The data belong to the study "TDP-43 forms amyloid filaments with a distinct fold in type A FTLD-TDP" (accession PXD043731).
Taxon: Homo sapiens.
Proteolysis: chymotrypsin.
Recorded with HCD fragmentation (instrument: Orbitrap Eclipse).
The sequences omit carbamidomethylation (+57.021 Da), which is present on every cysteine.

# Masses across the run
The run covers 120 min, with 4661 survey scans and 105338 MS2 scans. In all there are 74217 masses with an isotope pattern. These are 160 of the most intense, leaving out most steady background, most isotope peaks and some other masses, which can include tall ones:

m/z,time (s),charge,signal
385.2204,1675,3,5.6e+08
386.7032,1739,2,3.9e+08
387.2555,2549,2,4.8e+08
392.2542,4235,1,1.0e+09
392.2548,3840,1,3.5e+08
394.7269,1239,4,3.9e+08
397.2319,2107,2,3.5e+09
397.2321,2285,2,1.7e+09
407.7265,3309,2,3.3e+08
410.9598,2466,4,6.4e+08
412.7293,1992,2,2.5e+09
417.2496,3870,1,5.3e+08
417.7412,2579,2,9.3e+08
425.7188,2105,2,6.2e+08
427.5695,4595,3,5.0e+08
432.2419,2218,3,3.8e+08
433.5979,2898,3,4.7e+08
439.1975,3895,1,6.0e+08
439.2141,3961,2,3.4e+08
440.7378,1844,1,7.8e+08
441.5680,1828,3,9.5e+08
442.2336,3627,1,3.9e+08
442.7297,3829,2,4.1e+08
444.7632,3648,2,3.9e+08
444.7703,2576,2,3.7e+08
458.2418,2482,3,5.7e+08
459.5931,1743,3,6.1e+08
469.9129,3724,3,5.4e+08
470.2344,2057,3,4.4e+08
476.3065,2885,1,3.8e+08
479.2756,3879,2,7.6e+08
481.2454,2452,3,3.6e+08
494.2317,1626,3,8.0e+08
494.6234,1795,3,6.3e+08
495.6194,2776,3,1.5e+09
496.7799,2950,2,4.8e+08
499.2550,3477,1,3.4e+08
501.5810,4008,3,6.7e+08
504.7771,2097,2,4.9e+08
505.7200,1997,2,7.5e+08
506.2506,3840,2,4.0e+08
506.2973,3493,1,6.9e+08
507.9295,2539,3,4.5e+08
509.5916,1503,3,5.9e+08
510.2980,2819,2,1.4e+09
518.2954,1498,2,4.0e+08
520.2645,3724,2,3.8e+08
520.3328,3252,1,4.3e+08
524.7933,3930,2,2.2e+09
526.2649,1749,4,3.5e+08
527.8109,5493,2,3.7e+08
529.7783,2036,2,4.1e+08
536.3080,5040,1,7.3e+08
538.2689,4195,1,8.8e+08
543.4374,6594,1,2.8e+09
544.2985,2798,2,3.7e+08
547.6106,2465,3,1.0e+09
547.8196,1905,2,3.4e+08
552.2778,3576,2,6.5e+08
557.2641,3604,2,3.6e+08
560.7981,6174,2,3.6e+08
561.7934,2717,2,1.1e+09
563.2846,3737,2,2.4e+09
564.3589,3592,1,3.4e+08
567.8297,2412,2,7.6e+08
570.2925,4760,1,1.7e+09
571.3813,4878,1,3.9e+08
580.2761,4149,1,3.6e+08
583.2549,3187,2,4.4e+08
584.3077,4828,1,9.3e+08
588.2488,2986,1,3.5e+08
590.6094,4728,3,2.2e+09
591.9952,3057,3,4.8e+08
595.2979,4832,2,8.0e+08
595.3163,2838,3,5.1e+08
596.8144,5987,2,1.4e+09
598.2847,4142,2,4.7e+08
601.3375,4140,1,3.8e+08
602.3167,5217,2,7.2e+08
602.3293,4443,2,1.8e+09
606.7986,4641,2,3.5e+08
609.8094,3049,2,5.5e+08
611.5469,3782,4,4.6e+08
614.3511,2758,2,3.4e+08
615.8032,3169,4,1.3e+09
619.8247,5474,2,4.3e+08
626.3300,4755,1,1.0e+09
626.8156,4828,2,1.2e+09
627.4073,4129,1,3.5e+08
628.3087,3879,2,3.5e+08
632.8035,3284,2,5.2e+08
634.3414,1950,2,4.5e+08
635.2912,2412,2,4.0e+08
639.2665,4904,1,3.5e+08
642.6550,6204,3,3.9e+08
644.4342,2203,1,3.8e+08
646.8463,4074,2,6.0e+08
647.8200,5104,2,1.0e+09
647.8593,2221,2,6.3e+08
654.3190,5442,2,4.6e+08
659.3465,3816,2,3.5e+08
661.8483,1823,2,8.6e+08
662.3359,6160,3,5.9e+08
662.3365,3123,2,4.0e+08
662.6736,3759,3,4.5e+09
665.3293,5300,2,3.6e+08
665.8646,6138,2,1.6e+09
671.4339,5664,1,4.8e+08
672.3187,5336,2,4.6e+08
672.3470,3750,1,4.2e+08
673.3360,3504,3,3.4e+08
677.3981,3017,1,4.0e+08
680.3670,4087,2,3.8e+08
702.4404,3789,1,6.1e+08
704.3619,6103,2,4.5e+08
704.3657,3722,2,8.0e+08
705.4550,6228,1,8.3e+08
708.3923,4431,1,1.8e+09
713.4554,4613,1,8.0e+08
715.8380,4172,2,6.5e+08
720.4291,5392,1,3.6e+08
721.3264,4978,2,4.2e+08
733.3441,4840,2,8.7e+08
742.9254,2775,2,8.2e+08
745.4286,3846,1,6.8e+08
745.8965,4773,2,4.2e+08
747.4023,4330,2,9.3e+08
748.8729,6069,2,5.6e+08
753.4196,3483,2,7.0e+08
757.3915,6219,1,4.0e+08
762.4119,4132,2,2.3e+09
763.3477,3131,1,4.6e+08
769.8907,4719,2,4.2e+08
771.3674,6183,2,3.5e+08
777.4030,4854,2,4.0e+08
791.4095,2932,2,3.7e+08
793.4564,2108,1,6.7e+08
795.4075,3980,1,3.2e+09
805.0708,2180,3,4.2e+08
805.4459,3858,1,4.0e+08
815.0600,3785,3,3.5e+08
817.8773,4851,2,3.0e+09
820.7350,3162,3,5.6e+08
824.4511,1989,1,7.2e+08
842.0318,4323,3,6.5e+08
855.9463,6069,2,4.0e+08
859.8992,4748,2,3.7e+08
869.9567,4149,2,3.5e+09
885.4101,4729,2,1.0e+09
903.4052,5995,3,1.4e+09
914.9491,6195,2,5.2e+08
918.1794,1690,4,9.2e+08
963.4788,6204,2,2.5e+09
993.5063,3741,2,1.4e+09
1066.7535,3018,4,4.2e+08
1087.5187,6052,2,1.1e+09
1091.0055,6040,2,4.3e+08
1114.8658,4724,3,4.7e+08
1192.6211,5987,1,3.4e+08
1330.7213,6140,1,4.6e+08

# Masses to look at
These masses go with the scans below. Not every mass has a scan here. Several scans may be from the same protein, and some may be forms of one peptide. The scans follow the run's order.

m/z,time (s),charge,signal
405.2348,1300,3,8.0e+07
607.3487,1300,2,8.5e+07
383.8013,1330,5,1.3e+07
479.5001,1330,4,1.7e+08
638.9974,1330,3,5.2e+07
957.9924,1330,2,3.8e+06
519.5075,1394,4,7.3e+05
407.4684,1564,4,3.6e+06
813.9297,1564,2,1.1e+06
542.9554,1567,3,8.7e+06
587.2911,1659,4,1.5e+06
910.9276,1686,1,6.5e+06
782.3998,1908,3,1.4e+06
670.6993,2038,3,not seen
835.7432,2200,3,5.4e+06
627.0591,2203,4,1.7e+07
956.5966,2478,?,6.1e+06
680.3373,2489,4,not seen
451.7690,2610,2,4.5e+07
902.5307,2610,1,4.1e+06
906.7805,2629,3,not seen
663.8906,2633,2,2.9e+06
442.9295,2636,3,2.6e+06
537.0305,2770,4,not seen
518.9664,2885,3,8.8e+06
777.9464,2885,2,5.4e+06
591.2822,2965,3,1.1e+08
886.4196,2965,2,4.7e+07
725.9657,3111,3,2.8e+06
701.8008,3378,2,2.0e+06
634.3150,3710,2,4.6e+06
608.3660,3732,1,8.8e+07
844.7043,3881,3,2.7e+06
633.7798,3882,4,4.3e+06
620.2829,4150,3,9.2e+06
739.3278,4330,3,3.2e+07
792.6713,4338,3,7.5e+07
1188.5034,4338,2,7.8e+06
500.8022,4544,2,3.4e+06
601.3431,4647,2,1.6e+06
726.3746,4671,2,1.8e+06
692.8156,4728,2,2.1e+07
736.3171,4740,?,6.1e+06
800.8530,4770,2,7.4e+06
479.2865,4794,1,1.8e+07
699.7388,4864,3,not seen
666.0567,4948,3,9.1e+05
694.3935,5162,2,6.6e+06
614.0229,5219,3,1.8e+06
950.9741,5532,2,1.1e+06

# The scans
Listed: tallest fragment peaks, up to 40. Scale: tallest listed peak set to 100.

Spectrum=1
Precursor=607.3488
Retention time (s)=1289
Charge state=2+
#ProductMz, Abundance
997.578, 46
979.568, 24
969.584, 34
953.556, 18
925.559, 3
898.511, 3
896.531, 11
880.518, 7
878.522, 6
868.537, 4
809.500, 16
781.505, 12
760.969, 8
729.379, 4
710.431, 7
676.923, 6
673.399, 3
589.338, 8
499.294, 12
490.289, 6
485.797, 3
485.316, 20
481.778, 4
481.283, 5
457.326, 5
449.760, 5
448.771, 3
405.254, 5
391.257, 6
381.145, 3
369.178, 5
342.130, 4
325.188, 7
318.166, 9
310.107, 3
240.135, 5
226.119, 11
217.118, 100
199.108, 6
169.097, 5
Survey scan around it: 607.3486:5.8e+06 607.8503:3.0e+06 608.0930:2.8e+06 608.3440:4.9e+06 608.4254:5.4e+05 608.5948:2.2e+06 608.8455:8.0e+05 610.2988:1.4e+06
Leading candidate: TRKVPQVSTPT
Confidence: 99%
Annotation:
m/z 199.108: y(2)-18
m/z 217.118: y(2)
m/z 226.119: int PQ
m/z 318.166: y(3)
m/z 325.188: int VPQ
m/z 405.254: b(7)^2
m/z 448.771: b(8)^2
m/z 457.326: a(4)
m/z 485.316: b(4)
m/z 490.289: b(9)-18^2
m/z 499.294: b(9)^2
m/z 710.431: b(6)
m/z 729.379: y(7)
m/z 781.505: a(7)
m/z 809.500: b(7)
m/z 868.537: a(8)
m/z 878.522: b(8)-18
m/z 896.531: b(8)
m/z 969.584: a(9)
m/z 979.568: b(9)-18
m/z 997.578: b(9)

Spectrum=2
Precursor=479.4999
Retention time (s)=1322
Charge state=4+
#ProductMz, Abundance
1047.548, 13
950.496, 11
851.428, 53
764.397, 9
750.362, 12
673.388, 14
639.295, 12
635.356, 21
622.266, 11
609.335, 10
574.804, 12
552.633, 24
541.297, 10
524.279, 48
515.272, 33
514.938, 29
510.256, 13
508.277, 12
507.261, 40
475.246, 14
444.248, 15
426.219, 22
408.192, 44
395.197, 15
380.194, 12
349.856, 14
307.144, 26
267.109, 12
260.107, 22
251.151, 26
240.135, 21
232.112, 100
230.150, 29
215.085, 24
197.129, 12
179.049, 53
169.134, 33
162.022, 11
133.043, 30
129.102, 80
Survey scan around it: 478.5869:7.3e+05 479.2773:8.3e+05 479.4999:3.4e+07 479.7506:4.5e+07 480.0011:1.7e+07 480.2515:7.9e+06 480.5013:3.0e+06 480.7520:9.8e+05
Leading candidate: CVLHEKTPVSEKVTKC
Confidence: 99%
Annotation:
m/z 133.043: a(1)
m/z 169.134: int PV-28
m/z 179.049: y(1)
m/z 197.129: int PV
m/z 230.150: int KT
m/z 232.112: a(2)
m/z 251.151: int LH
m/z 260.107: b(2)
m/z 267.109: int HE
m/z 307.144: y(2)
m/z 349.856: y(9)^3
m/z 380.194: int LHE
m/z 408.192: y(3)
m/z 426.219: y(7)^2
m/z 444.248: int VSEK
m/z 475.246: p-17^4
m/z 507.261: y(4)
m/z 514.938: y(13)^3
m/z 515.272: y(9)-18^2
m/z 524.279: y(9)^2
m/z 541.297: int PVSEK
m/z 552.633: y(14)^3
m/z 574.804: y(10)^2
m/z 635.356: y(5)
m/z 639.295: b(5)
m/z 750.362: b(6)-17
m/z 764.397: y(6)
m/z 851.428: y(7)
m/z 950.496: y(8)
m/z 1047.548: y(9)

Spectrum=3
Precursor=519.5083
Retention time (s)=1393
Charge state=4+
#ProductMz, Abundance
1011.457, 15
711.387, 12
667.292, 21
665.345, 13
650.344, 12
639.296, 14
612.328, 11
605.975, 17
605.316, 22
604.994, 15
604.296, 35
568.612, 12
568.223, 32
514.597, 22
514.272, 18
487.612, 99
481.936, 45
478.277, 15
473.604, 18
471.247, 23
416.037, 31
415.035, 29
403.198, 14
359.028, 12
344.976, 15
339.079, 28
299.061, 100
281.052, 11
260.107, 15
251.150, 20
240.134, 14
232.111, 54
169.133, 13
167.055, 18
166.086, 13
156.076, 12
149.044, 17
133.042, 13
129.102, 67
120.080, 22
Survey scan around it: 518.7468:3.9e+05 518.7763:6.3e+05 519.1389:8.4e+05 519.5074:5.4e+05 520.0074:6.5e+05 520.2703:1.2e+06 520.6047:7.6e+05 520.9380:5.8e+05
Relative to scan 2, the neutral mass is about 160.03 Da heavier. Recurring here: scan 2's b(2) and b(5). Shifted by that mass, divided by the ion's charge: that scan's y(1) to 339.079 (y(2) here), y(3) to 568.223 (y(4) here), y(4) to 667.292 (y(5) here), y(7) to 1011.457 (y(8) here), y(9)^2 to 604.296 (y(10)^2 here).
Leading candidate: CVLHEKTPVSEKVTKCC
Confidence: 90%
Annotation:
m/z 133.042: a(1)
m/z 232.111: a(2)
m/z 260.107: b(2)
m/z 339.079: y(2)
m/z 403.198: y(10)^3
m/z 568.223: y(4)
m/z 604.296: y(10)^2
m/z 605.975: y(15)^3
m/z 639.296: b(5)
m/z 667.292: y(5)
m/z 1011.457: y(8)

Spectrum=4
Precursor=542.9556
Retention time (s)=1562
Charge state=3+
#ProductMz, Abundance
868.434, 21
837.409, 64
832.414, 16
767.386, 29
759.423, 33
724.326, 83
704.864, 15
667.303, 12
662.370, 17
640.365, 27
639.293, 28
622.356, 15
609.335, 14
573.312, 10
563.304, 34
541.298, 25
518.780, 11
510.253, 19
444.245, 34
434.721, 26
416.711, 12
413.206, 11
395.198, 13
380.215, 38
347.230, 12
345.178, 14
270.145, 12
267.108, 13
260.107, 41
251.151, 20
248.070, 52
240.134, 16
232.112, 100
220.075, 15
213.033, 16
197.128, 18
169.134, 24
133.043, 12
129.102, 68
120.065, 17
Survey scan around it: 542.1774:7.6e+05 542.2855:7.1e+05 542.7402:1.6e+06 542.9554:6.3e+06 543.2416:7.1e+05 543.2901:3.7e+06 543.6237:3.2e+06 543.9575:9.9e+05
Compared with scan 2, this peptide measures about 288.13 Da lighter. Recurring here: scan 2's b(2) and b(5). Moved by the same mass: scan 2's y(3) to 120.065 (y(1) here), y(5) to 347.230 (y(3) here), y(7) to 563.304 (y(5) here), y(8) to 662.370 (y(6) here), y(9) to 759.423 (y(7) here).
Leading candidate: CVLHEKTPVSEKVT
Confidence: 99%
Annotation:
m/z 120.065: y(1)
m/z 133.043: a(1)
m/z 169.134: int PV-28
m/z 197.128: int PV
m/z 232.112: a(2)
m/z 251.151: int LH
m/z 260.107: b(2)
m/z 267.108: int HE
m/z 345.178: int SEK
m/z 347.230: y(3)
m/z 380.215: y(7)^2
m/z 413.206: int PVSE
m/z 434.721: b(7)^2
m/z 444.245: int VSEK
m/z 510.253: b(4)
m/z 541.298: int PVSEK
m/z 563.304: y(5)
m/z 639.293: b(5)
m/z 640.365: int PVSEKV
m/z 662.370: y(6)
m/z 704.864: b(12)^2
m/z 759.423: y(7)
m/z 767.386: b(6)
m/z 868.434: b(7)

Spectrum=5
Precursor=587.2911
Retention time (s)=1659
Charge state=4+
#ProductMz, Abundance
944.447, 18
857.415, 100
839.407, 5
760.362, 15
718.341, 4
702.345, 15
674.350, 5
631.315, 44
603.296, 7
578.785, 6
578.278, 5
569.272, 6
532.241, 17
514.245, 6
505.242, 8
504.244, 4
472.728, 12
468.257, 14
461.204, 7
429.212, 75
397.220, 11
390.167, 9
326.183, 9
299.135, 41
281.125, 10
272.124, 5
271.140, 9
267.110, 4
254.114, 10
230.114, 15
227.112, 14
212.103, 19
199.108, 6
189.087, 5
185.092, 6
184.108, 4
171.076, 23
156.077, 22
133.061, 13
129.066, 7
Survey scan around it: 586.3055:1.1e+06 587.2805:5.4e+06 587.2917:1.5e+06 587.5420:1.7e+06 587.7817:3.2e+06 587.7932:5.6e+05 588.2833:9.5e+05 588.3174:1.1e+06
Leading candidate: HEKTPVSEKVTKCCTESLVN
Confidence: 45%
Annotation:
m/z 133.061: y(1)
m/z 267.110: b(2)
m/z 674.350: b(6)-18

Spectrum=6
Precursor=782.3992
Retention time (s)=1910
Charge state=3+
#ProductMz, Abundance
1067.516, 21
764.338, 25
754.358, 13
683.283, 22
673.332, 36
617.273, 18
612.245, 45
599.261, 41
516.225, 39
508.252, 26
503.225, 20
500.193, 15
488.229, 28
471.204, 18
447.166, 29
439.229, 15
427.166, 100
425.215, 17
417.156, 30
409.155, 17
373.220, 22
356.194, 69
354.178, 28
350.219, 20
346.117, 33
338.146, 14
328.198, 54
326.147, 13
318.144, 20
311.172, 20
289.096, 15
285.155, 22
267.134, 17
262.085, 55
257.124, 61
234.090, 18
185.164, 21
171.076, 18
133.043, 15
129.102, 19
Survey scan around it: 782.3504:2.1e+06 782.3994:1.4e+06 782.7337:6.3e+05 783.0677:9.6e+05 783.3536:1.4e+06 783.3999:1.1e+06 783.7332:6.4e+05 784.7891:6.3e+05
Leading candidate: unassigned

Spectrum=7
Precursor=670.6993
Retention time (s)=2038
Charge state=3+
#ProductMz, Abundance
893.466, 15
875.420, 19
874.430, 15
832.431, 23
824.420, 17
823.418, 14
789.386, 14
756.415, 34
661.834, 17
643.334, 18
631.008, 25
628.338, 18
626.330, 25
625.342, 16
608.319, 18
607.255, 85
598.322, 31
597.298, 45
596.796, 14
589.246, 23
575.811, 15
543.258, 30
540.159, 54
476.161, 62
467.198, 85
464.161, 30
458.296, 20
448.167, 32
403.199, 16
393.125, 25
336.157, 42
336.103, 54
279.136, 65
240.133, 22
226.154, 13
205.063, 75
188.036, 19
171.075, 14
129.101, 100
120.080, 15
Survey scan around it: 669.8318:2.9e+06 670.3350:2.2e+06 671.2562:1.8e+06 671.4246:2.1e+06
Compared with scan 4, this peptide measures about 383.23 Da heavier. Moved by the same mass, divided by the ion's charge: that scan's b(2) to 643.334 (b(5) here), b(4) to 893.466 (b(7) here), b(7)^2 to 626.330 (b(10)^2 here).
Leading candidate: NRLCVLHEKTPVSEKVT
Confidence: 85%
Annotation:
m/z 575.811: b(9)^2
m/z 626.330: b(10)^2
m/z 643.334: b(5)
m/z 756.415: b(6)
m/z 823.418: b(14)-18^2
m/z 832.431: b(14)^2
m/z 893.466: b(7)

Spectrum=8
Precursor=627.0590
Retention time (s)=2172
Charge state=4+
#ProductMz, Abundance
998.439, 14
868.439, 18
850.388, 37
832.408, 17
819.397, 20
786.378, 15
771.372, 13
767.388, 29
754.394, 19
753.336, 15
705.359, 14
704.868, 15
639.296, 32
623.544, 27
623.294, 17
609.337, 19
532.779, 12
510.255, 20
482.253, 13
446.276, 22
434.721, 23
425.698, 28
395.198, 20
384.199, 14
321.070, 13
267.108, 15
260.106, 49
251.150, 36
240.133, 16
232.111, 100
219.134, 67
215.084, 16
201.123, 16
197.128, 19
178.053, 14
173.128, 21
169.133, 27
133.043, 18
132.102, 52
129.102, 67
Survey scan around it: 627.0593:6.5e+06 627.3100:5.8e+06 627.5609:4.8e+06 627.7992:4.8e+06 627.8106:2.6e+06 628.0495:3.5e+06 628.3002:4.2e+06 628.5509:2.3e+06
Relative to scan 3, this peptide measures about 430.20 Da heavier. Recurring here: scan 3's b(2) and b(5). Shifted by that mass, divided by the ion's charge: that scan's y(4) to 998.439 (y(8) here), y(10)^2 to 819.397 (y(14)^2 here).
Leading candidate: CVLHEKTPVSEKVTKCCTESL
Confidence: 99%
Annotation:
m/z 132.102: y(1)
m/z 133.043: a(1)
m/z 169.133: int PV-28
m/z 197.128: int PV
m/z 201.123: y(2)-18
m/z 219.134: y(2)
m/z 232.111: a(2)
m/z 251.150: int LH
m/z 260.106: b(2)
m/z 267.108: int HE
m/z 321.070: int CC
m/z 384.199: b(6)^2
m/z 434.721: b(7)^2
m/z 482.253: a(4)
m/z 510.255: b(4)
m/z 532.779: b(9)^2
m/z 639.296: b(5)
m/z 704.868: b(12)^2
m/z 754.394: b(13)^2
m/z 767.388: b(6)
m/z 819.397: y(14)^2
m/z 868.439: b(7)
m/z 998.439: y(8)

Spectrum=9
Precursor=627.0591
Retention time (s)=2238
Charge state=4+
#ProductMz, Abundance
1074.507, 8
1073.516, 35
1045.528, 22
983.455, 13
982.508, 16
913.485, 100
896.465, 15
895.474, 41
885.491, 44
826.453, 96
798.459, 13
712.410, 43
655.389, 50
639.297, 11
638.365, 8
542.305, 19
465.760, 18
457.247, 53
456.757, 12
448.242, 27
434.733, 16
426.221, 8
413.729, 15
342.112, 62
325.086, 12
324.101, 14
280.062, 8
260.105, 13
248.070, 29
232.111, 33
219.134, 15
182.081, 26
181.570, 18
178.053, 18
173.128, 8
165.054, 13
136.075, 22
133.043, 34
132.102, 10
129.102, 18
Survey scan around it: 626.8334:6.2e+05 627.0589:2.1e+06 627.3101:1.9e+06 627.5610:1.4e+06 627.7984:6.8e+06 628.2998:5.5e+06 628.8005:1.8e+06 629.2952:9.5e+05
The same precursor as scan 8. The peaks in common include that scan's b(2), b(5), y(1) and y(2).
Leading candidate: CVLHEKTPVSEKVTKCCTESL
Confidence: 60%
Annotation:
m/z 132.102: y(1)
m/z 133.043: a(1)
m/z 219.134: y(2)
m/z 232.111: a(2)
m/z 260.105: b(2)
m/z 639.297: b(5)
Probable second peptide in the scan: TGIRNLGNSCY, 2+, precursor 627.80. Ions: y(1) 182.081, y(2) 342.112, b(5) 542.305, b(6) 655.389, b(7) 712.410, b(8) 826.453, b(9) 913.485, b(10) 1073.516

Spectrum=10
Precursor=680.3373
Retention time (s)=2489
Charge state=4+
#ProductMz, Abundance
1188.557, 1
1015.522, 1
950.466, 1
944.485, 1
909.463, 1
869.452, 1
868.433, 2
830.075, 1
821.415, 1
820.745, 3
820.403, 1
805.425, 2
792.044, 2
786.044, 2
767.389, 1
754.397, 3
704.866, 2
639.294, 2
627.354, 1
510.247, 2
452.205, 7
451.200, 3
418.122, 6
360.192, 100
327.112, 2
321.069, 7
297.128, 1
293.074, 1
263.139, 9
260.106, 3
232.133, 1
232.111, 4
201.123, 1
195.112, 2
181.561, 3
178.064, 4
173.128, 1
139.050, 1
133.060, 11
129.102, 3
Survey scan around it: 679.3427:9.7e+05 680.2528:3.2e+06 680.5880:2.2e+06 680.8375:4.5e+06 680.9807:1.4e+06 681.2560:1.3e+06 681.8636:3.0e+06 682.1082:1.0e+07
Compared with scan 8, the neutral mass is about 213.11 Da heavier. The peaks in common include scan 8's b(2), b(4), b(5), b(6), b(7), b(12)^2 and b(13)^2.
Leading candidate: CVLHEKTPVSEKVTKCCTESLVN
Confidence: 90%
Annotation:
m/z 133.060: y(1)
m/z 232.111: a(2)
m/z 232.133: y(2)
m/z 260.106: b(2)
m/z 510.247: b(4)
m/z 639.294: b(5)
m/z 704.866: b(12)^2
m/z 754.397: b(13)^2
m/z 767.389: b(6)
m/z 792.044: b(20)^3
m/z 820.403: y(21)^3
m/z 868.433: b(7)

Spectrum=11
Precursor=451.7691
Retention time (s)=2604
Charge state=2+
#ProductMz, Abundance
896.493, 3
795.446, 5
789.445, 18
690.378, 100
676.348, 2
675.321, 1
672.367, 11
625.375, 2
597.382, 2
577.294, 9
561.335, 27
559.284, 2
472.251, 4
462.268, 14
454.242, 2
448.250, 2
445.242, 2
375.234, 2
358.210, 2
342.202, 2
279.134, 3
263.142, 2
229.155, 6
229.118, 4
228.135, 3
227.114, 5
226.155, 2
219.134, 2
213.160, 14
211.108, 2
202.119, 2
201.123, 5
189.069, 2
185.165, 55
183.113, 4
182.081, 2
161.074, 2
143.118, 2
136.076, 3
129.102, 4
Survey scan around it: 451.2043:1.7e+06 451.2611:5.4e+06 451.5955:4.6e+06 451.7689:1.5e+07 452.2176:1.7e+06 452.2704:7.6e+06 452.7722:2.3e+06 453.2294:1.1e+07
Leading candidate: LVEVSRSL
Confidence: 99%
Annotation:
m/z 185.165: a(2)
m/z 201.123: y(2)-18
m/z 211.108: int VE-18
m/z 213.160: b(2)
m/z 219.134: y(2)
m/z 229.118: int VE
m/z 342.202: b(3)
m/z 358.210: y(3)-17
m/z 375.234: y(3)
m/z 445.242: y(4)-17
m/z 462.268: y(4)
m/z 472.251: int EVSR
m/z 561.335: y(5)
m/z 672.367: y(6)-18
m/z 690.378: y(6)
m/z 789.445: y(7)

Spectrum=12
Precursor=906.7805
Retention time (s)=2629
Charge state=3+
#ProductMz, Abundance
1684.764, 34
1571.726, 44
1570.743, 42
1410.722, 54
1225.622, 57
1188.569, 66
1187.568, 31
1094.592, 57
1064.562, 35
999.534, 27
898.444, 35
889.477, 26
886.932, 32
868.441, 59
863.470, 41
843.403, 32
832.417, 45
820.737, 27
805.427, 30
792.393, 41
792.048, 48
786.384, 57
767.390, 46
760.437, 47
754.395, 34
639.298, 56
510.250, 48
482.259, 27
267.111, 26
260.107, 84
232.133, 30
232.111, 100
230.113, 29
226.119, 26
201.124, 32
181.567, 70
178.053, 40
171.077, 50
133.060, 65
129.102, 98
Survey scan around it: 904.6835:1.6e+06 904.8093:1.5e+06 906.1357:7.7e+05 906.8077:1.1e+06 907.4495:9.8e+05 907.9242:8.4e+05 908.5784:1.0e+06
The same neutral mass as scan 10, at another charge, but 2 min later. The peaks in common include that scan's b(2), b(4), b(5), b(6), b(7), b(13)^2, y(1) and y(2).
Leading candidate: CVLHEKTPVSEKVTKCCTESLVN
Confidence: 90%
Annotation:
m/z 133.060: y(1)
m/z 232.111: a(2)
m/z 232.133: y(2)
m/z 260.107: b(2)
m/z 482.259: a(4)
m/z 510.250: b(4)
m/z 639.298: b(5)
m/z 754.395: b(13)^2
m/z 767.390: b(6)
m/z 868.441: b(7)
m/z 1064.562: b(9)
m/z 1187.568: b(20)^2

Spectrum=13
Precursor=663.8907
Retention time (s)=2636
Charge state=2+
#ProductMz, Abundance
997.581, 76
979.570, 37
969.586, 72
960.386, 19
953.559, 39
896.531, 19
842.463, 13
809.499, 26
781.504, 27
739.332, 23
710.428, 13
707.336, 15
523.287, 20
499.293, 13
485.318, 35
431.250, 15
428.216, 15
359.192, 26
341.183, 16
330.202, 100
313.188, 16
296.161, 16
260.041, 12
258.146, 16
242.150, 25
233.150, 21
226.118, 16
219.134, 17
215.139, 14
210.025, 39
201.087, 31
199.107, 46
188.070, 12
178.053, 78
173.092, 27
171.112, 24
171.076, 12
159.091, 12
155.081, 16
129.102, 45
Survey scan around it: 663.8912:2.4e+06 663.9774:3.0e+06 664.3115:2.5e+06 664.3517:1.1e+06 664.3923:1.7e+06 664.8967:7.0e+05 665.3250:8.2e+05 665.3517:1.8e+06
Against scan 1, the neutral mass is about 113.08 Da heavier. The peaks in common include scan 1's b(4), b(6), b(7), b(8), b(9) and b(9)^2. Moved by the same mass: scan 1's y(2) to 330.202 (y(3) here), y(3) to 431.250 (y(4) here), y(7) to 842.463 (y(8) here).
Leading candidate: TRKVPQVSTPTL
Confidence: 99%
Annotation:
m/z 215.139: y(2)-18
m/z 233.150: y(2)
m/z 330.202: y(3)
m/z 431.250: y(4)
m/z 485.318: b(4)
m/z 499.293: b(9)^2
m/z 710.428: b(6)
m/z 781.504: a(7)
m/z 809.499: b(7)
m/z 842.463: y(8)
m/z 896.531: b(8)
m/z 969.586: a(9)
m/z 979.570: b(9)-18
m/z 997.581: b(9)

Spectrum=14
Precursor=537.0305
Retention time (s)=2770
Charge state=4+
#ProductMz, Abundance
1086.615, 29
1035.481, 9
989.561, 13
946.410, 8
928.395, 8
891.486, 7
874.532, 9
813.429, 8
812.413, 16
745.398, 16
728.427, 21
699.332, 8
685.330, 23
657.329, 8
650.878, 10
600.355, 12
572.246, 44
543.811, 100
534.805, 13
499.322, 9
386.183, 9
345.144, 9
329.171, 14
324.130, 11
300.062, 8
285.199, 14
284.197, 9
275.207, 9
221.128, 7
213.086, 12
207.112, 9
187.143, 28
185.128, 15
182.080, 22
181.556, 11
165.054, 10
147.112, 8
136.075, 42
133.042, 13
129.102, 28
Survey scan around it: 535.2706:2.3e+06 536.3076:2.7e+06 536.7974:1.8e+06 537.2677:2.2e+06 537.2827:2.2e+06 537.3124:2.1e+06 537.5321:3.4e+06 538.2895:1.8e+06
Leading candidate: TFHADICTLPDTEKQIKK
Confidence: 99%
Annotation:
m/z 129.102: y(1)-18
m/z 133.042: Imm-C(cam)
m/z 147.112: y(1)
m/z 213.086: int PD
m/z 221.128: a(2)
m/z 275.207: y(2)
m/z 324.130: int HAD
m/z 386.183: b(3)
m/z 499.322: y(4)-17
m/z 534.805: y(9)-18^2
m/z 543.811: y(9)^2
m/z 572.246: b(5)
m/z 600.355: y(10)^2
m/z 650.878: y(11)^2
m/z 685.330: b(6)
m/z 699.332: int PDTEKQ
m/z 874.532: y(7)
m/z 928.395: b(8)-18
m/z 946.410: b(8)
m/z 989.561: y(8)
m/z 1086.615: y(9)

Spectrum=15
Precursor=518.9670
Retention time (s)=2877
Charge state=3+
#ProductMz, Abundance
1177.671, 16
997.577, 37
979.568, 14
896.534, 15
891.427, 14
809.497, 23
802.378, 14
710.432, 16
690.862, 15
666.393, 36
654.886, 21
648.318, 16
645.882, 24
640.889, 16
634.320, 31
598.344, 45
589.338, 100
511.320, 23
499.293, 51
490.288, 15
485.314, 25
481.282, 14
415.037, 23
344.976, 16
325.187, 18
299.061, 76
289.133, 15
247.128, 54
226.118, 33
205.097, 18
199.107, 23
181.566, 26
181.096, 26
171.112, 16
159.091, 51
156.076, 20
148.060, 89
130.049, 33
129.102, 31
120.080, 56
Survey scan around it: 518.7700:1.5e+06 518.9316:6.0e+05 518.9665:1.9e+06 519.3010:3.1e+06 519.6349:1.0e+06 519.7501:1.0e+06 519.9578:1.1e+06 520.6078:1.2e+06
Relative to scan 13, this peptide measures about 228.11 Da heavier. Shared peaks include scan 13's b(4), b(6), b(7), b(8), b(9) and b(9)^2.
Leading candidate: TRKVPQVSTPTLVE
Confidence: 99%
Annotation:
m/z 130.049: y(1)-18
m/z 148.060: y(1)
m/z 171.112: int TP-28
m/z 181.096: int TP-18
m/z 199.107: int TP
m/z 226.118: int PQ
m/z 247.128: y(2)
m/z 325.187: int VPQ
m/z 485.314: b(4)
m/z 490.288: b(9)-18^2
m/z 499.293: b(9)^2
m/z 589.338: b(11)-18^2
m/z 598.344: b(11)^2
m/z 645.882: b(12)-18^2
m/z 654.886: b(12)^2
m/z 710.432: b(6)
m/z 809.497: b(7)
m/z 896.534: b(8)
m/z 979.568: b(9)-18
m/z 997.577: b(9)
m/z 1177.671: b(11)-18

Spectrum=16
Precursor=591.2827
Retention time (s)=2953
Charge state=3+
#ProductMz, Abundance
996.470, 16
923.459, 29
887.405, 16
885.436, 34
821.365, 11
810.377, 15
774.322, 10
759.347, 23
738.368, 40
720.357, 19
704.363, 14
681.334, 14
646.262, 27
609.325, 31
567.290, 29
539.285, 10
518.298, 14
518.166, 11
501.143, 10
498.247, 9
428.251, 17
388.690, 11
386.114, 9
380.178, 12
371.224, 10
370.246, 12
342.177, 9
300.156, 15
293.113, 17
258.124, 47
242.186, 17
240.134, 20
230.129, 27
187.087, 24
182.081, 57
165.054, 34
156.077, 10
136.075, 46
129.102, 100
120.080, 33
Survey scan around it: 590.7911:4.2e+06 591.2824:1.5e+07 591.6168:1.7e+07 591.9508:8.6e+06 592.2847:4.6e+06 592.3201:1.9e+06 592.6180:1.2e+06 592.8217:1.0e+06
Leading candidate: IKQNCDQFEKLGEY
Confidence: 99%
Annotation:
m/z 120.080: Imm-F
m/z 136.075: Imm-Y
m/z 182.081: y(1)
m/z 242.186: b(2)
m/z 293.113: y(2)-18
m/z 300.156: int LGE
m/z 370.246: b(3)
m/z 380.178: b(6)^2
m/z 428.251: int EKLG
m/z 498.247: y(8)-18^2
m/z 518.166: int QNCD
m/z 518.298: int FEKL
m/z 609.325: y(5)
m/z 720.357: y(6)-18
m/z 738.368: y(6)
m/z 759.347: b(6)
m/z 821.365: y(13)-17^2
m/z 885.436: y(7)
m/z 887.405: b(7)
m/z 996.470: y(8)-17

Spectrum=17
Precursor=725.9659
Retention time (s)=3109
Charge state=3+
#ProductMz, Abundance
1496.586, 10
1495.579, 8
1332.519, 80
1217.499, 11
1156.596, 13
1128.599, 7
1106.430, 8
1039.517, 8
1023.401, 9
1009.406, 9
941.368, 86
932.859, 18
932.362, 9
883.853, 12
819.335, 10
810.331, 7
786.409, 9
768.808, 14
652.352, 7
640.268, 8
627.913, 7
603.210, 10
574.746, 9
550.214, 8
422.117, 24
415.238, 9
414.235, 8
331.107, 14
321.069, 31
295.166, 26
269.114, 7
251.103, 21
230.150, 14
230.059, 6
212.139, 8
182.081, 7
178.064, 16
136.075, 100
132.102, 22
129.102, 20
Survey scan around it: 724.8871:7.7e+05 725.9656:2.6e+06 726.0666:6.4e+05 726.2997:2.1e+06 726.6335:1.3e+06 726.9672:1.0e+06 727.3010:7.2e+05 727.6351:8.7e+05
Leading candidate: CCTKPESERMPCTEDYL
Confidence: 99%
Annotation:
m/z 132.102: y(1)
m/z 136.075: Imm-Y
m/z 212.139: int TK-18
m/z 230.150: int TK
m/z 295.166: y(2)
m/z 321.069: b(2)
m/z 422.117: b(3)
m/z 550.214: b(4)
m/z 574.746: b(9)^2
m/z 603.210: int PCTED
m/z 640.268: b(10)^2
m/z 768.808: b(12)^2
m/z 810.331: b(13)-18^2
m/z 819.335: b(13)^2
m/z 883.853: b(14)^2
m/z 932.362: b(15)-18^2
m/z 932.859: b(15)-17^2
m/z 941.368: b(15)^2

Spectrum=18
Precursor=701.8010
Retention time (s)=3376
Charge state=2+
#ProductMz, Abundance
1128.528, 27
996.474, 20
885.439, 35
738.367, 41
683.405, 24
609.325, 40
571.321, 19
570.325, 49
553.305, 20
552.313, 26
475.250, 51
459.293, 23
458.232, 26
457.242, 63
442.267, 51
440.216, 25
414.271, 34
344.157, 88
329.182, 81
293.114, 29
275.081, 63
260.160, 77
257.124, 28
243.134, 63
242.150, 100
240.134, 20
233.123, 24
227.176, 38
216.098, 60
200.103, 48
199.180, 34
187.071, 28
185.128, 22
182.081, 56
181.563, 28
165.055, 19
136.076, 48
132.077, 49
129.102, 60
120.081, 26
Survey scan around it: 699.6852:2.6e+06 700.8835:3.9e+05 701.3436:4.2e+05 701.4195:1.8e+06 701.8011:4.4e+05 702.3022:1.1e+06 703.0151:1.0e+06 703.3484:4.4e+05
Compared with scan 16, this peptide measures about 369.24 Da lighter. Recurring here: scan 16's y(1), y(5), y(6) and y(7).
Leading candidate: NCDQFEKLGEY
Confidence: 99%
Annotation:
m/z 120.081: Imm-F
m/z 136.076: Imm-Y
m/z 182.081: y(1)
m/z 275.081: b(2)
m/z 293.114: y(2)-18
m/z 609.325: y(5)
m/z 738.367: y(6)
m/z 885.439: y(7)
m/z 996.474: y(8)-17
m/z 1128.528: y(9)

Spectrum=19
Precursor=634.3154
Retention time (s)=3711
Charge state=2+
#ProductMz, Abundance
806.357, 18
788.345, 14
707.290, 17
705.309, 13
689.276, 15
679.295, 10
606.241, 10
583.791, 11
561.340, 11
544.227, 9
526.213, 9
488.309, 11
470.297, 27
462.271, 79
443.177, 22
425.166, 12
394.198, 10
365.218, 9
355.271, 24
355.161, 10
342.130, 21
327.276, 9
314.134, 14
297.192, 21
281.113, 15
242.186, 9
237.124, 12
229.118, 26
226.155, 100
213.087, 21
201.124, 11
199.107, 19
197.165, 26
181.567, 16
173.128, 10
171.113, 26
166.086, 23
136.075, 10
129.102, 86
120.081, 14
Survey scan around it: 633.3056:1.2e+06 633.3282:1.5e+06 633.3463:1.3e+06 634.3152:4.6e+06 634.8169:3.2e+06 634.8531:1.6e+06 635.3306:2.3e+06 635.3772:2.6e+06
Leading candidate: TPDETYVPKAF
Confidence: 99%
Annotation:
m/z 120.081: Imm-F
m/z 136.075: Imm-Y
m/z 166.086: y(1)
m/z 171.113: a(2)
m/z 199.107: b(2)
m/z 213.087: int PD
m/z 226.155: int PK
m/z 237.124: y(2)
m/z 297.192: int PKA
m/z 314.134: b(3)
m/z 342.130: int PDE
m/z 365.218: y(3)
m/z 425.166: b(4)-18
m/z 443.177: b(4)
m/z 462.271: y(4)
m/z 526.213: b(5)-18
m/z 544.227: b(5)
m/z 561.340: y(5)
m/z 583.791: y(10)^2
m/z 606.241: int PDETY
m/z 679.295: a(6)
m/z 689.276: b(6)-18
m/z 705.309: int PDETYV
m/z 707.290: b(6)
m/z 788.345: b(7)-18
m/z 806.357: b(7)

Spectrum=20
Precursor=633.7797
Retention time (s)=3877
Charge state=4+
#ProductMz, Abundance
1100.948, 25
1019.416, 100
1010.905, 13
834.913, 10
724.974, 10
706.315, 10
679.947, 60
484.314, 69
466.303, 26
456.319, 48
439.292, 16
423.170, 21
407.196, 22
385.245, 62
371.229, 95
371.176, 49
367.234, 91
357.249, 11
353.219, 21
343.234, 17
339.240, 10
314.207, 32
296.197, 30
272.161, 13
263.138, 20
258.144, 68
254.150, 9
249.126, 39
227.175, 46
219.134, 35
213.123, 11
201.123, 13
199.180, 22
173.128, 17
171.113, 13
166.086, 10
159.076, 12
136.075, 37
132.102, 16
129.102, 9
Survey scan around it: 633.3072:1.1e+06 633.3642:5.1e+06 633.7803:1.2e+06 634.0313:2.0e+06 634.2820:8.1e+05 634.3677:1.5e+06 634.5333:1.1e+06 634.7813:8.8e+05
Leading candidate: RCCTKPESERMPCTEDYLSL
Confidence: 90%
Annotation:
m/z 132.102: y(1)
m/z 136.075: Imm-Y
m/z 159.076: b(2)^2
m/z 201.123: y(2)-18
m/z 219.134: y(2)
m/z 314.207: y(3)-18
m/z 679.947: b(16)^3
m/z 706.315: b(5)
m/z 1010.905: b(16)-17^2
m/z 1019.416: b(16)^2
m/z 1100.948: b(17)^2

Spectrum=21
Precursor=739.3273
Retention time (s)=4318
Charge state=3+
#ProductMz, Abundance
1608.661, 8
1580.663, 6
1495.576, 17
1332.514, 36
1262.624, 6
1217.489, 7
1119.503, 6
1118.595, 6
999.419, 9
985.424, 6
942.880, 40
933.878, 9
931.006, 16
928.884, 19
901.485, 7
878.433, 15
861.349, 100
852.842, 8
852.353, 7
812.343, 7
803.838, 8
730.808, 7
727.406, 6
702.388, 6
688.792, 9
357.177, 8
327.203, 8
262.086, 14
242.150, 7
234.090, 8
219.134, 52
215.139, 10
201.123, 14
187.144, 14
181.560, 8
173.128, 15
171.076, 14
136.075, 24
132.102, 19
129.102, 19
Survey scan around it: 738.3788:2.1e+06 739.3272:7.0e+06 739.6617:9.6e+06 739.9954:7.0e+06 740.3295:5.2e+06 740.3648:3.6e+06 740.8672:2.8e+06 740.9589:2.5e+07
Against scan 20, the neutral mass is about 316.13 Da lighter. The peaks in common include that scan's y(1) and y(2). Shifted by that mass, divided by the ion's charge: scan 20's b(16)^2 to 861.349 (b(14)^2 here), b(17)^2 to 942.880 (b(15)^2 here).
Leading candidate: CTKPESERMPCTEDYLSL
Confidence: 90%
Annotation:
m/z 132.102: y(1)
m/z 136.075: Imm-Y
m/z 201.123: y(2)-18
m/z 219.134: y(2)
m/z 234.090: a(2)
m/z 262.086: b(2)
m/z 327.203: int TKP
m/z 688.792: b(11)^2
m/z 730.808: b(12)-17^2
m/z 803.838: b(13)^2
m/z 852.353: b(14)-18^2
m/z 852.842: b(14)-17^2
m/z 861.349: b(14)^2
m/z 933.878: b(15)-18^2
m/z 942.880: b(15)^2
m/z 999.419: b(16)^2

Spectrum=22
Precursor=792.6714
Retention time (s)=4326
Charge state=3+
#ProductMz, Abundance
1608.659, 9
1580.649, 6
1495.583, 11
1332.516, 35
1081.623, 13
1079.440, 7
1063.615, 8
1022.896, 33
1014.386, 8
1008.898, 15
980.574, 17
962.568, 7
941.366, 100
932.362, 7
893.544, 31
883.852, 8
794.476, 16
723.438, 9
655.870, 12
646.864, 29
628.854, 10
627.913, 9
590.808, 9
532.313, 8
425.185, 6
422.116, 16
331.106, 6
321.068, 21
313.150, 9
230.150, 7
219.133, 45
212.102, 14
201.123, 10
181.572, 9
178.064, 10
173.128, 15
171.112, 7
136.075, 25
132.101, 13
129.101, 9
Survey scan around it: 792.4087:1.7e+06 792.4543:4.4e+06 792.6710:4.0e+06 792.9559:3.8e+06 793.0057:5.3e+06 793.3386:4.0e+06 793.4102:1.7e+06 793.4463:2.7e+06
Against scan 20, the neutral mass is about 156.10 Da lighter. Recurring here: scan 20's y(1) and y(2). Shifted by that mass, divided by the ion's charge: scan 20's b(16)^2 to 941.366 (b(15)^2 here), b(17)^2 to 1022.896 (b(16)^2 here).
Leading candidate: CCTKPESERMPCTEDYLSL
Confidence: 90%
Annotation:
m/z 132.101: y(1)
m/z 136.075: Imm-Y
m/z 201.123: y(2)-18
m/z 219.133: y(2)
m/z 230.150: int TK
m/z 321.068: b(2)
m/z 422.116: b(3)
m/z 883.852: b(14)^2
m/z 932.362: b(15)-18^2
m/z 941.366: b(15)^2
m/z 1014.386: b(16)-17^2
m/z 1022.896: b(16)^2
m/z 1079.440: b(17)^2

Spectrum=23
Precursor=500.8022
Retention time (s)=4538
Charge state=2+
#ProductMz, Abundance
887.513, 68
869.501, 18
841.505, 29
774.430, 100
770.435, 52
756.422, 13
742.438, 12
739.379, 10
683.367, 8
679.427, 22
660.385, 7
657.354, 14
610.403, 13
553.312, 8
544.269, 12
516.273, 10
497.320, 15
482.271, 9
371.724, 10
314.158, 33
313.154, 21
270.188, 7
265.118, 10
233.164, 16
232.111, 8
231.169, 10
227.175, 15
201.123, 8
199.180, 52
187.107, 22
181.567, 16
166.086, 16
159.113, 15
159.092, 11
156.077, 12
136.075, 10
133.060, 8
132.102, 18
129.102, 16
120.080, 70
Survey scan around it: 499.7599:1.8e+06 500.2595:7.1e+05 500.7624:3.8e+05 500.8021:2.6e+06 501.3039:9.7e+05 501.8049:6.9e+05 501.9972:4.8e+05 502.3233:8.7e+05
Leading candidate: ILNRLCVL
Confidence: 99%
Annotation:
m/z 132.102: y(1)
m/z 199.180: a(2)
m/z 227.175: b(2)
m/z 231.169: y(2)
m/z 497.320: b(4)
m/z 544.269: int NRLC
m/z 610.403: b(5)
m/z 660.385: y(5)
m/z 742.438: a(6)
m/z 770.435: b(6)
m/z 774.430: y(6)
m/z 841.505: a(7)
m/z 869.501: b(7)
m/z 887.513: y(7)

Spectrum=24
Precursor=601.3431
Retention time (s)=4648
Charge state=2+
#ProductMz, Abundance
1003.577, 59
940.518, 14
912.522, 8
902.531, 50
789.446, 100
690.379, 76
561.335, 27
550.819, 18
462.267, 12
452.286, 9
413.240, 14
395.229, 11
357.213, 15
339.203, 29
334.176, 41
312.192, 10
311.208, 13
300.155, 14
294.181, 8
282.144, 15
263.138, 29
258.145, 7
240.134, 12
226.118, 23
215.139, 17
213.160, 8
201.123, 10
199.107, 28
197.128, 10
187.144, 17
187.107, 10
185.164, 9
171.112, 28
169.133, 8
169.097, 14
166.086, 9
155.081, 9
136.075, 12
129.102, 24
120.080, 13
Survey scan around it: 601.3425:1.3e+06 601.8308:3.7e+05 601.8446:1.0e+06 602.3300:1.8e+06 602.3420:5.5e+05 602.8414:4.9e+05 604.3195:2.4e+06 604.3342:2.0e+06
Relative to scan 11, the neutral mass is about 299.15 Da heavier. The peaks in common include that scan's y(4), y(5), y(6) and y(7).
Leading candidate: TPTLVEVSRSL
Confidence: 99%
Annotation:
m/z 169.097: int VS-18
m/z 171.112: a(2)
m/z 185.164: int LV-28
m/z 187.107: int VS
m/z 187.144: int TL-28
m/z 197.128: int TL-18
m/z 199.107: b(2)
m/z 201.123: y(2)-18
m/z 213.160: int LV
m/z 215.139: int TL
m/z 282.144: b(3)-18
m/z 294.181: int PTL-18
m/z 300.155: b(3)
m/z 312.192: int PTL
m/z 395.229: y(7)^2
m/z 413.240: b(4)
m/z 462.267: y(4)
m/z 550.819: y(10)^2
m/z 561.335: y(5)
m/z 690.379: y(6)
m/z 789.446: y(7)
m/z 902.531: y(8)
m/z 1003.577: y(9)

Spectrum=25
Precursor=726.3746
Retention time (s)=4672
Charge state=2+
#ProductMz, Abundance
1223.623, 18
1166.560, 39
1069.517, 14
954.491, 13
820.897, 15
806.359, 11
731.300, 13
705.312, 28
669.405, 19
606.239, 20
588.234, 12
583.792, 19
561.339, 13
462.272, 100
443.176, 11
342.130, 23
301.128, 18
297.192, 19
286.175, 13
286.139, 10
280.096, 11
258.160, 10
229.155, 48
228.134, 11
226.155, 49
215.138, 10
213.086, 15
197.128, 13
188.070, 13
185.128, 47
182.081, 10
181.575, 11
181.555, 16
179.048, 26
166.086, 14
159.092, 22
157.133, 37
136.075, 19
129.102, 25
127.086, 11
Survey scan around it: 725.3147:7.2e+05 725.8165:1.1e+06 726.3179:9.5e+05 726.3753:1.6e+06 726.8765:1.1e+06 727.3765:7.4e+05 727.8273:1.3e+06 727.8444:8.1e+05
Compared with scan 19, this peptide measures about 184.12 Da heavier. The peaks in common include that scan's y(1), y(4), y(5) and y(10)^2.
Leading candidate: ALTPDETYVPKAF
Confidence: 99%
Annotation:
m/z 136.075: Imm-Y
m/z 157.133: a(2)
m/z 166.086: y(1)
m/z 185.128: b(2)
m/z 286.175: b(3)
m/z 297.192: int PKA
m/z 342.130: int PDE
m/z 443.176: int TPDE
m/z 462.272: y(4)
m/z 561.339: y(5)
m/z 583.792: y(10)^2
m/z 606.239: int PDETY
m/z 705.312: int PDETYV
m/z 954.491: y(8)
m/z 1069.517: y(9)
m/z 1166.560: y(10)

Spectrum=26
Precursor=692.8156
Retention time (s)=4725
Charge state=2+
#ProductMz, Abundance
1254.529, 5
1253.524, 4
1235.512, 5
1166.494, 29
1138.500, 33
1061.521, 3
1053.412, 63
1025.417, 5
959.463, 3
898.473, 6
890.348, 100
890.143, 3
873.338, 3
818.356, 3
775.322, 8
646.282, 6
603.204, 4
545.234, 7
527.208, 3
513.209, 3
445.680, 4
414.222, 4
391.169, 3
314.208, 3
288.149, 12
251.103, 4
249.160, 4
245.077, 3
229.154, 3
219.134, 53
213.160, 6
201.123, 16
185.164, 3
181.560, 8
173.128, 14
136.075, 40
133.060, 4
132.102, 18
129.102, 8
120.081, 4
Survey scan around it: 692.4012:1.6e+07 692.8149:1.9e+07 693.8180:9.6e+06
Compared with scan 21, the neutral mass is about 831.34 Da lighter. Shared peaks include scan 21's y(1) and y(2). Shifted by that mass, divided by the ion's charge: scan 21's b(14)^2 to 445.680 (b(7)^2 here), b(15)^2 to 527.208 (b(8)^2 here).
Leading candidate: RMPCTEDYLSL
Confidence: 99%
Annotation:
m/z 132.102: y(1)
m/z 136.075: Imm-Y
m/z 201.123: y(2)-18
m/z 219.134: y(2)
m/z 245.077: int ED
m/z 288.149: b(2)
m/z 314.208: y(3)-18
m/z 445.680: b(7)^2
m/z 527.208: b(8)^2
m/z 545.234: b(4)
m/z 603.204: int PCTED
m/z 646.282: b(5)
m/z 775.322: b(6)
m/z 890.348: b(7)
m/z 1025.417: a(8)
m/z 1053.412: b(8)
m/z 1138.500: a(9)
m/z 1166.494: b(9)
m/z 1235.512: b(10)-18
m/z 1253.524: b(10)
m/z 1254.529: b(10)+i

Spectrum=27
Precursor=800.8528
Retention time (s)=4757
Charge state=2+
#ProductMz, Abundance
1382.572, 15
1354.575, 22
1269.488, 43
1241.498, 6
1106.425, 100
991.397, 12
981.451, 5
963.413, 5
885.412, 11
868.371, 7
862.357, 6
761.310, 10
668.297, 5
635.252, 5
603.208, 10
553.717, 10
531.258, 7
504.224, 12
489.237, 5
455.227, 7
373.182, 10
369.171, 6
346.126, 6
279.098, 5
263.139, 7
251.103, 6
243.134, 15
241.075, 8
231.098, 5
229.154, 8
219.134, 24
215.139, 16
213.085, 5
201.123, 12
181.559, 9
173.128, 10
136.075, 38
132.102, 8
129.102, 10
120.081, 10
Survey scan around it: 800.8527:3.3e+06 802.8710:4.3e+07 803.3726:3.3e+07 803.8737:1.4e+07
Against scan 26, the neutral mass is about 216.07 Da heavier. The peaks in common include that scan's y(1) and y(2). Shifted by that mass: that scan's b(2) to 504.224 (b(4) here), b(4) to 761.310 (b(6) here), b(5) to 862.357 (b(7) here), b(6) to 991.397 (b(8) here), b(7) to 1106.425 (b(9) here).
Leading candidate: SERMPCTEDYLSL
Confidence: 99%
Annotation:
m/z 132.102: y(1)
m/z 136.075: Imm-Y
m/z 201.123: y(2)-18
m/z 213.085: int TE-18
m/z 219.134: y(2)
m/z 231.098: int TE
m/z 251.103: int DY-28
m/z 279.098: int DY
m/z 346.126: int TED
m/z 373.182: b(3)
m/z 504.224: b(4)
m/z 553.717: b(9)^2
m/z 603.208: int PCTED
m/z 635.252: b(10)^2
m/z 761.310: b(6)
m/z 862.357: b(7)
m/z 991.397: b(8)
m/z 1106.425: b(9)
m/z 1241.498: a(10)
m/z 1269.488: b(10)
m/z 1354.575: a(11)
m/z 1382.572: b(11)

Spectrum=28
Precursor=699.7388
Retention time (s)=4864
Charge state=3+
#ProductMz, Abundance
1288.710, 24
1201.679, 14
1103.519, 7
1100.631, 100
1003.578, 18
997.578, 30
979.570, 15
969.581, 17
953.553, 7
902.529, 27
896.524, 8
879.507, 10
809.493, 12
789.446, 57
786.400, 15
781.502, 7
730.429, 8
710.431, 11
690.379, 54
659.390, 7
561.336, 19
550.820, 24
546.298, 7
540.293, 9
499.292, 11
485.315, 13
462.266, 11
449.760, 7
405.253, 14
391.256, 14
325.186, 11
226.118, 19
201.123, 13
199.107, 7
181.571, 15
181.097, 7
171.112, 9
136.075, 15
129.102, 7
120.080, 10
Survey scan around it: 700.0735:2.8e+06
Against scan 15, the neutral mass is about 542.32 Da heavier. The peaks in common include that scan's b(4), b(6), b(7), b(8), b(9) and b(9)^2. Moved by the same mass: that scan's y(1) to 690.379 (y(6) here), y(2) to 789.446 (y(7) here).
Leading candidate: TRKVPQVSTPTLVEVSRSL
Confidence: 99%
Annotation:
m/z 171.112: int TP-28
m/z 181.097: int TP-18
m/z 199.107: int TP
m/z 201.123: y(2)-18
m/z 226.118: int PQ
m/z 325.186: int VPQ
m/z 405.253: b(7)^2
m/z 462.266: y(4)
m/z 485.315: b(4)
m/z 499.292: b(9)^2
m/z 550.820: y(10)^2
m/z 561.336: y(5)
m/z 690.379: y(6)
m/z 710.431: b(6)
m/z 781.502: a(7)
m/z 789.446: y(7)
m/z 809.493: b(7)
m/z 879.507: b(8)-17
m/z 896.524: b(8)
m/z 902.529: y(8)
m/z 969.581: a(9)
m/z 979.570: b(9)-18
m/z 997.578: b(9)
m/z 1003.578: y(9)
m/z 1100.631: y(10)
m/z 1201.679: y(11)
m/z 1288.710: y(12)

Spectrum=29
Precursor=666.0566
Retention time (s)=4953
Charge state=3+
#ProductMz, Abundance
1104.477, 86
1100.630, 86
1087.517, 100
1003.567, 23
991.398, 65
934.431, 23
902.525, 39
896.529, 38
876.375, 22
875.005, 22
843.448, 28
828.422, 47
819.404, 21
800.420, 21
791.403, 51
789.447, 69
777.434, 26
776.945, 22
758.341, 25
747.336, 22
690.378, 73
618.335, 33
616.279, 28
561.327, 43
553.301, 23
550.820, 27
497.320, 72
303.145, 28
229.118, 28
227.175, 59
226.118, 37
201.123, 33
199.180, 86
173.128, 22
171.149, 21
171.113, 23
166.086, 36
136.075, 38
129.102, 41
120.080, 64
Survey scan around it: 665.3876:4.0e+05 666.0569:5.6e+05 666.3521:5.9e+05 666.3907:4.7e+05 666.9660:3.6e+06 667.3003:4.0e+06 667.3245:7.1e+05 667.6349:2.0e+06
Compared with scan 28, the neutral mass is about 101.05 Da lighter. Recurring here: scan 28's y(5), y(6), y(7), y(8), y(9), y(10) and y(10)^2. Shifted by that mass: scan 28's b(9) to 896.529 (b(8) here).
Leading candidate: RKVPQVSTPTLVEVSRSL
Confidence: 90%
Annotation:
m/z 201.123: y(2)-18
m/z 550.820: y(10)^2
m/z 561.327: y(5)
m/z 690.378: y(6)
m/z 789.447: y(7)
m/z 896.529: b(8)
m/z 902.525: y(8)
m/z 1003.567: y(9)
m/z 1100.630: y(10)

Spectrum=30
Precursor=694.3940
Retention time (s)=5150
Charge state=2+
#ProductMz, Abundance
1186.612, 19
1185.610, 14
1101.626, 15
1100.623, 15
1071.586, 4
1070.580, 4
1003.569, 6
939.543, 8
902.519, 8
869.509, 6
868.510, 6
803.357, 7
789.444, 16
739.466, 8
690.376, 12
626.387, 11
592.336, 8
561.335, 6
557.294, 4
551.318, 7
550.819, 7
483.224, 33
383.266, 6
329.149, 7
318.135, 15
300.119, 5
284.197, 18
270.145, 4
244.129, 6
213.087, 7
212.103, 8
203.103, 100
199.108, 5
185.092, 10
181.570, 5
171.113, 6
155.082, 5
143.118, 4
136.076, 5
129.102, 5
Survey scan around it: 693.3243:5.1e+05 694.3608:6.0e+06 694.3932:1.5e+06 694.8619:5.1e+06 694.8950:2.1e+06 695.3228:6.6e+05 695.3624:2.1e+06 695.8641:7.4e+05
Relative to scan 24, this peptide measures about 186.10 Da heavier. The peaks in common include that scan's y(5), y(6), y(7), y(8), y(9) and y(10)^2.
Leading candidate: VSTPTLVEVSRSL
Confidence: 99%
Annotation:
m/z 270.145: b(3)-18
m/z 550.819: y(10)^2
m/z 551.318: y(10)^2+i
m/z 561.335: y(5)
m/z 592.336: y(11)-18^2
m/z 690.376: y(6)
m/z 789.444: y(7)
m/z 902.519: y(8)
m/z 1003.569: y(9)
m/z 1100.623: y(10)
m/z 1101.626: y(10)+i

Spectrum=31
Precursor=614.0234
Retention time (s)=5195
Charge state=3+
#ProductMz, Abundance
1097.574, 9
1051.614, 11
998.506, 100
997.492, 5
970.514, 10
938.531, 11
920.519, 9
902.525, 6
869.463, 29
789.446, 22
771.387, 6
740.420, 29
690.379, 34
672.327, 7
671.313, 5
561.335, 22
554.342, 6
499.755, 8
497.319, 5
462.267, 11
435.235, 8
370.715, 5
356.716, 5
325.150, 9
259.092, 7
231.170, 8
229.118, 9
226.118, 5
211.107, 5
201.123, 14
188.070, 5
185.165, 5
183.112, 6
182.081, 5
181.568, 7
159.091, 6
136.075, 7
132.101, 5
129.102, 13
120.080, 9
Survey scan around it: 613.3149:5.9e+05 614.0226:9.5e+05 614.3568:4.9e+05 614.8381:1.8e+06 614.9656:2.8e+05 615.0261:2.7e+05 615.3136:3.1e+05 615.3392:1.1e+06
Relative to scan 29, the neutral mass is about 156.10 Da lighter. The peaks in common include that scan's y(5), y(6), y(7) and y(8). Shifted by that mass: that scan's b(8) to 740.420 (b(7) here).
Leading candidate: KVPQVSTPTLVEVSRSL
Confidence: 90%
Annotation:
m/z 132.101: y(1)
m/z 201.123: y(2)-18
m/z 370.715: b(7)^2
m/z 462.267: y(4)
m/z 561.335: y(5)
m/z 690.379: y(6)
m/z 740.420: b(7)
m/z 789.446: y(7)
m/z 902.525: y(8)
m/z 920.519: b(9)-18
m/z 938.531: b(9)
m/z 1051.614: b(10)

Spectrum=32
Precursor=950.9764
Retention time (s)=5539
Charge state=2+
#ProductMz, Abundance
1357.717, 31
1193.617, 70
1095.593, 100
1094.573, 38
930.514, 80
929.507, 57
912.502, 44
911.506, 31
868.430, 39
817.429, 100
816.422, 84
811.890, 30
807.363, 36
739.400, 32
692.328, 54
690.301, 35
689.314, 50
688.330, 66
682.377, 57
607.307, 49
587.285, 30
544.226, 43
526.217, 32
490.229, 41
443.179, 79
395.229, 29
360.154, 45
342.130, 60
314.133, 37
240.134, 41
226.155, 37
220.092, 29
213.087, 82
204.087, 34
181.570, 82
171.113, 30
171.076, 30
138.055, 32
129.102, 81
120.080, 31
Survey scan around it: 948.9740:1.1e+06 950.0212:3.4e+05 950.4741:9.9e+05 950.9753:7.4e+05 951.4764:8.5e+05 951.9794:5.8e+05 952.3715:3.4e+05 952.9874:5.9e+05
Leading candidate: TPDETYVPKAFDEKLF picked at isotope +1
Confidence: 50%
Annotation:
m/z 120.080: Imm-F
m/z 171.113: a(2)
m/z 314.133: b(3)
m/z 443.179: b(4)
m/z 526.217: b(5)-18
m/z 544.226: b(5)
m/z 1094.573: y(9)

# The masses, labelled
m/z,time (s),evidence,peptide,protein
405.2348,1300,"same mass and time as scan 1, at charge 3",TRKVPQVSTPT,"ALB of Bos taurus, a contaminant"
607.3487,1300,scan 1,TRKVPQVSTPT,"ALB of Bos taurus, a contaminant"
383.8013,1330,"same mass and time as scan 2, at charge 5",CVLHEKTPVSEKVTKC,"ALB of Bos taurus, a contaminant"
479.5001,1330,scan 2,CVLHEKTPVSEKVTKC,"ALB of Bos taurus, a contaminant"
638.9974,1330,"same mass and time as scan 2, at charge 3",CVLHEKTPVSEKVTKC,"ALB of Bos taurus, a contaminant"
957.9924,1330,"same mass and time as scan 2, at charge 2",CVLHEKTPVSEKVTKC,"ALB of Bos taurus, a contaminant"
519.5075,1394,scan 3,CVLHEKTPVSEKVTKCC,"ALB of Bos taurus, a contaminant"
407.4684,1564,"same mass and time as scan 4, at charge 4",CVLHEKTPVSEKVT,"ALB of Bos taurus, a contaminant"
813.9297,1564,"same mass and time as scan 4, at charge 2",CVLHEKTPVSEKVT,"ALB of Bos taurus, a contaminant"
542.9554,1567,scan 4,CVLHEKTPVSEKVT,"ALB of Bos taurus, a contaminant"
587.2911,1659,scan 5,HEKTPVSEKVTKCCTESLVN (only a guess),"ALB of Bos taurus, a contaminant, if the peptide is right"
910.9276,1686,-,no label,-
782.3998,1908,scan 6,no label,-
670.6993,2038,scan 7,NRLCVLHEKTPVSEKVT,"ALB of Bos taurus, a contaminant"
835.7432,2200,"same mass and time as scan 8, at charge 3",CVLHEKTPVSEKVTKCCTESL,"ALB of Bos taurus, a contaminant"
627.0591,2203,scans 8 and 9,CVLHEKTPVSEKVTKCCTESL,"ALB of Bos taurus, a contaminant"
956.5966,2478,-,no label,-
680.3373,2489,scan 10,CVLHEKTPVSEKVTKCCTESLVN,"ALB of Bos taurus, a contaminant"
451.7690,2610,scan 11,LVEVSRSL,"ALB of Bos taurus, a contaminant"
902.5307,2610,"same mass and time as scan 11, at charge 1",LVEVSRSL,"ALB of Bos taurus, a contaminant"
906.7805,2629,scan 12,CVLHEKTPVSEKVTKCCTESLVN,"ALB of Bos taurus, a contaminant"
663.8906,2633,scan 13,TRKVPQVSTPTL,"ALB of Bos taurus, a contaminant"
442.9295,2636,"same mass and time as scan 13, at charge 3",TRKVPQVSTPTL,"ALB of Bos taurus, a contaminant"
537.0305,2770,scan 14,TFHADICTLPDTEKQIKK,"ALB of Bos taurus, a contaminant"
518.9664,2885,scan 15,TRKVPQVSTPTLVE,"ALB of Bos taurus, a contaminant"
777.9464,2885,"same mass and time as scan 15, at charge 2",TRKVPQVSTPTLVE,"ALB of Bos taurus, a contaminant"
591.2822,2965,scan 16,IKQNCDQFEKLGEY,"ALB of Bos taurus, a contaminant"
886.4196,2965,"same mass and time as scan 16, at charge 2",IKQNCDQFEKLGEY,"ALB of Bos taurus, a contaminant"
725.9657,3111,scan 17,CCTKPESERMPCTEDYL,"ALB of Bos taurus, a contaminant"
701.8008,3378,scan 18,NCDQFEKLGEY,"ALB of Bos taurus, a contaminant"
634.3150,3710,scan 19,TPDETYVPKAF,"ALB of Bos taurus, a contaminant"
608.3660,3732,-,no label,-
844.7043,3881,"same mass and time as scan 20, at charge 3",RCCTKPESERMPCTEDYLSL,"ALB of Bos taurus, a contaminant"
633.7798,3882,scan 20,RCCTKPESERMPCTEDYLSL,"ALB of Bos taurus, a contaminant"
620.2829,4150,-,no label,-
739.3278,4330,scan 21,CTKPESERMPCTEDYLSL,"ALB of Bos taurus, a contaminant"
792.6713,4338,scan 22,CCTKPESERMPCTEDYLSL,"ALB of Bos taurus, a contaminant"
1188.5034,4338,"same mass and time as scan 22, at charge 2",CCTKPESERMPCTEDYLSL,"ALB of Bos taurus, a contaminant"
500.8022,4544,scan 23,ILNRLCVL,"ALB of Bos taurus, a contaminant"
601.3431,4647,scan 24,TPTLVEVSRSL,"ALB of Bos taurus, a contaminant"
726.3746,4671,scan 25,ALTPDETYVPKAF,"ALB of Bos taurus, a contaminant"
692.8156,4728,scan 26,RMPCTEDYLSL,"ALB of Bos taurus, a contaminant"
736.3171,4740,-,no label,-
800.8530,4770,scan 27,SERMPCTEDYLSL,"ALB of Bos taurus, a contaminant"
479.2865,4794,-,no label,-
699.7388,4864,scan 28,TRKVPQVSTPTLVEVSRSL,"ALB of Bos taurus, a contaminant"
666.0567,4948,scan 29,RKVPQVSTPTLVEVSRSL,"ALB of Bos taurus, a contaminant"
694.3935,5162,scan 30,VSTPTLVEVSRSL,"ALB of Bos taurus, a contaminant"
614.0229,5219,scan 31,KVPQVSTPTLVEVSRSL,"ALB of Bos taurus, a contaminant"
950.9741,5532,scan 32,TPDETYVPKAFDEKLF picked at isotope +1 (uncertain),"ALB of Bos taurus, a contaminant, if the peptide is right"

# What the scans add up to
- Scans 1, 2, 3, 4, 7, 8, 10, 11, 12, 13, 14, 15, 16, 17, 18, 19, 20, 21, 22, 23, 24, 25, 26, 27, 28, 29, 30 and 31: 27 peptides of Albumin (ALB, P02769, Bos taurus), a common contaminant. These scans cover residues 411-424, 435-453, 459-506, 513-525 and 531-548 of its 607 residues. Scans 5, 9 and 32 may belong here too.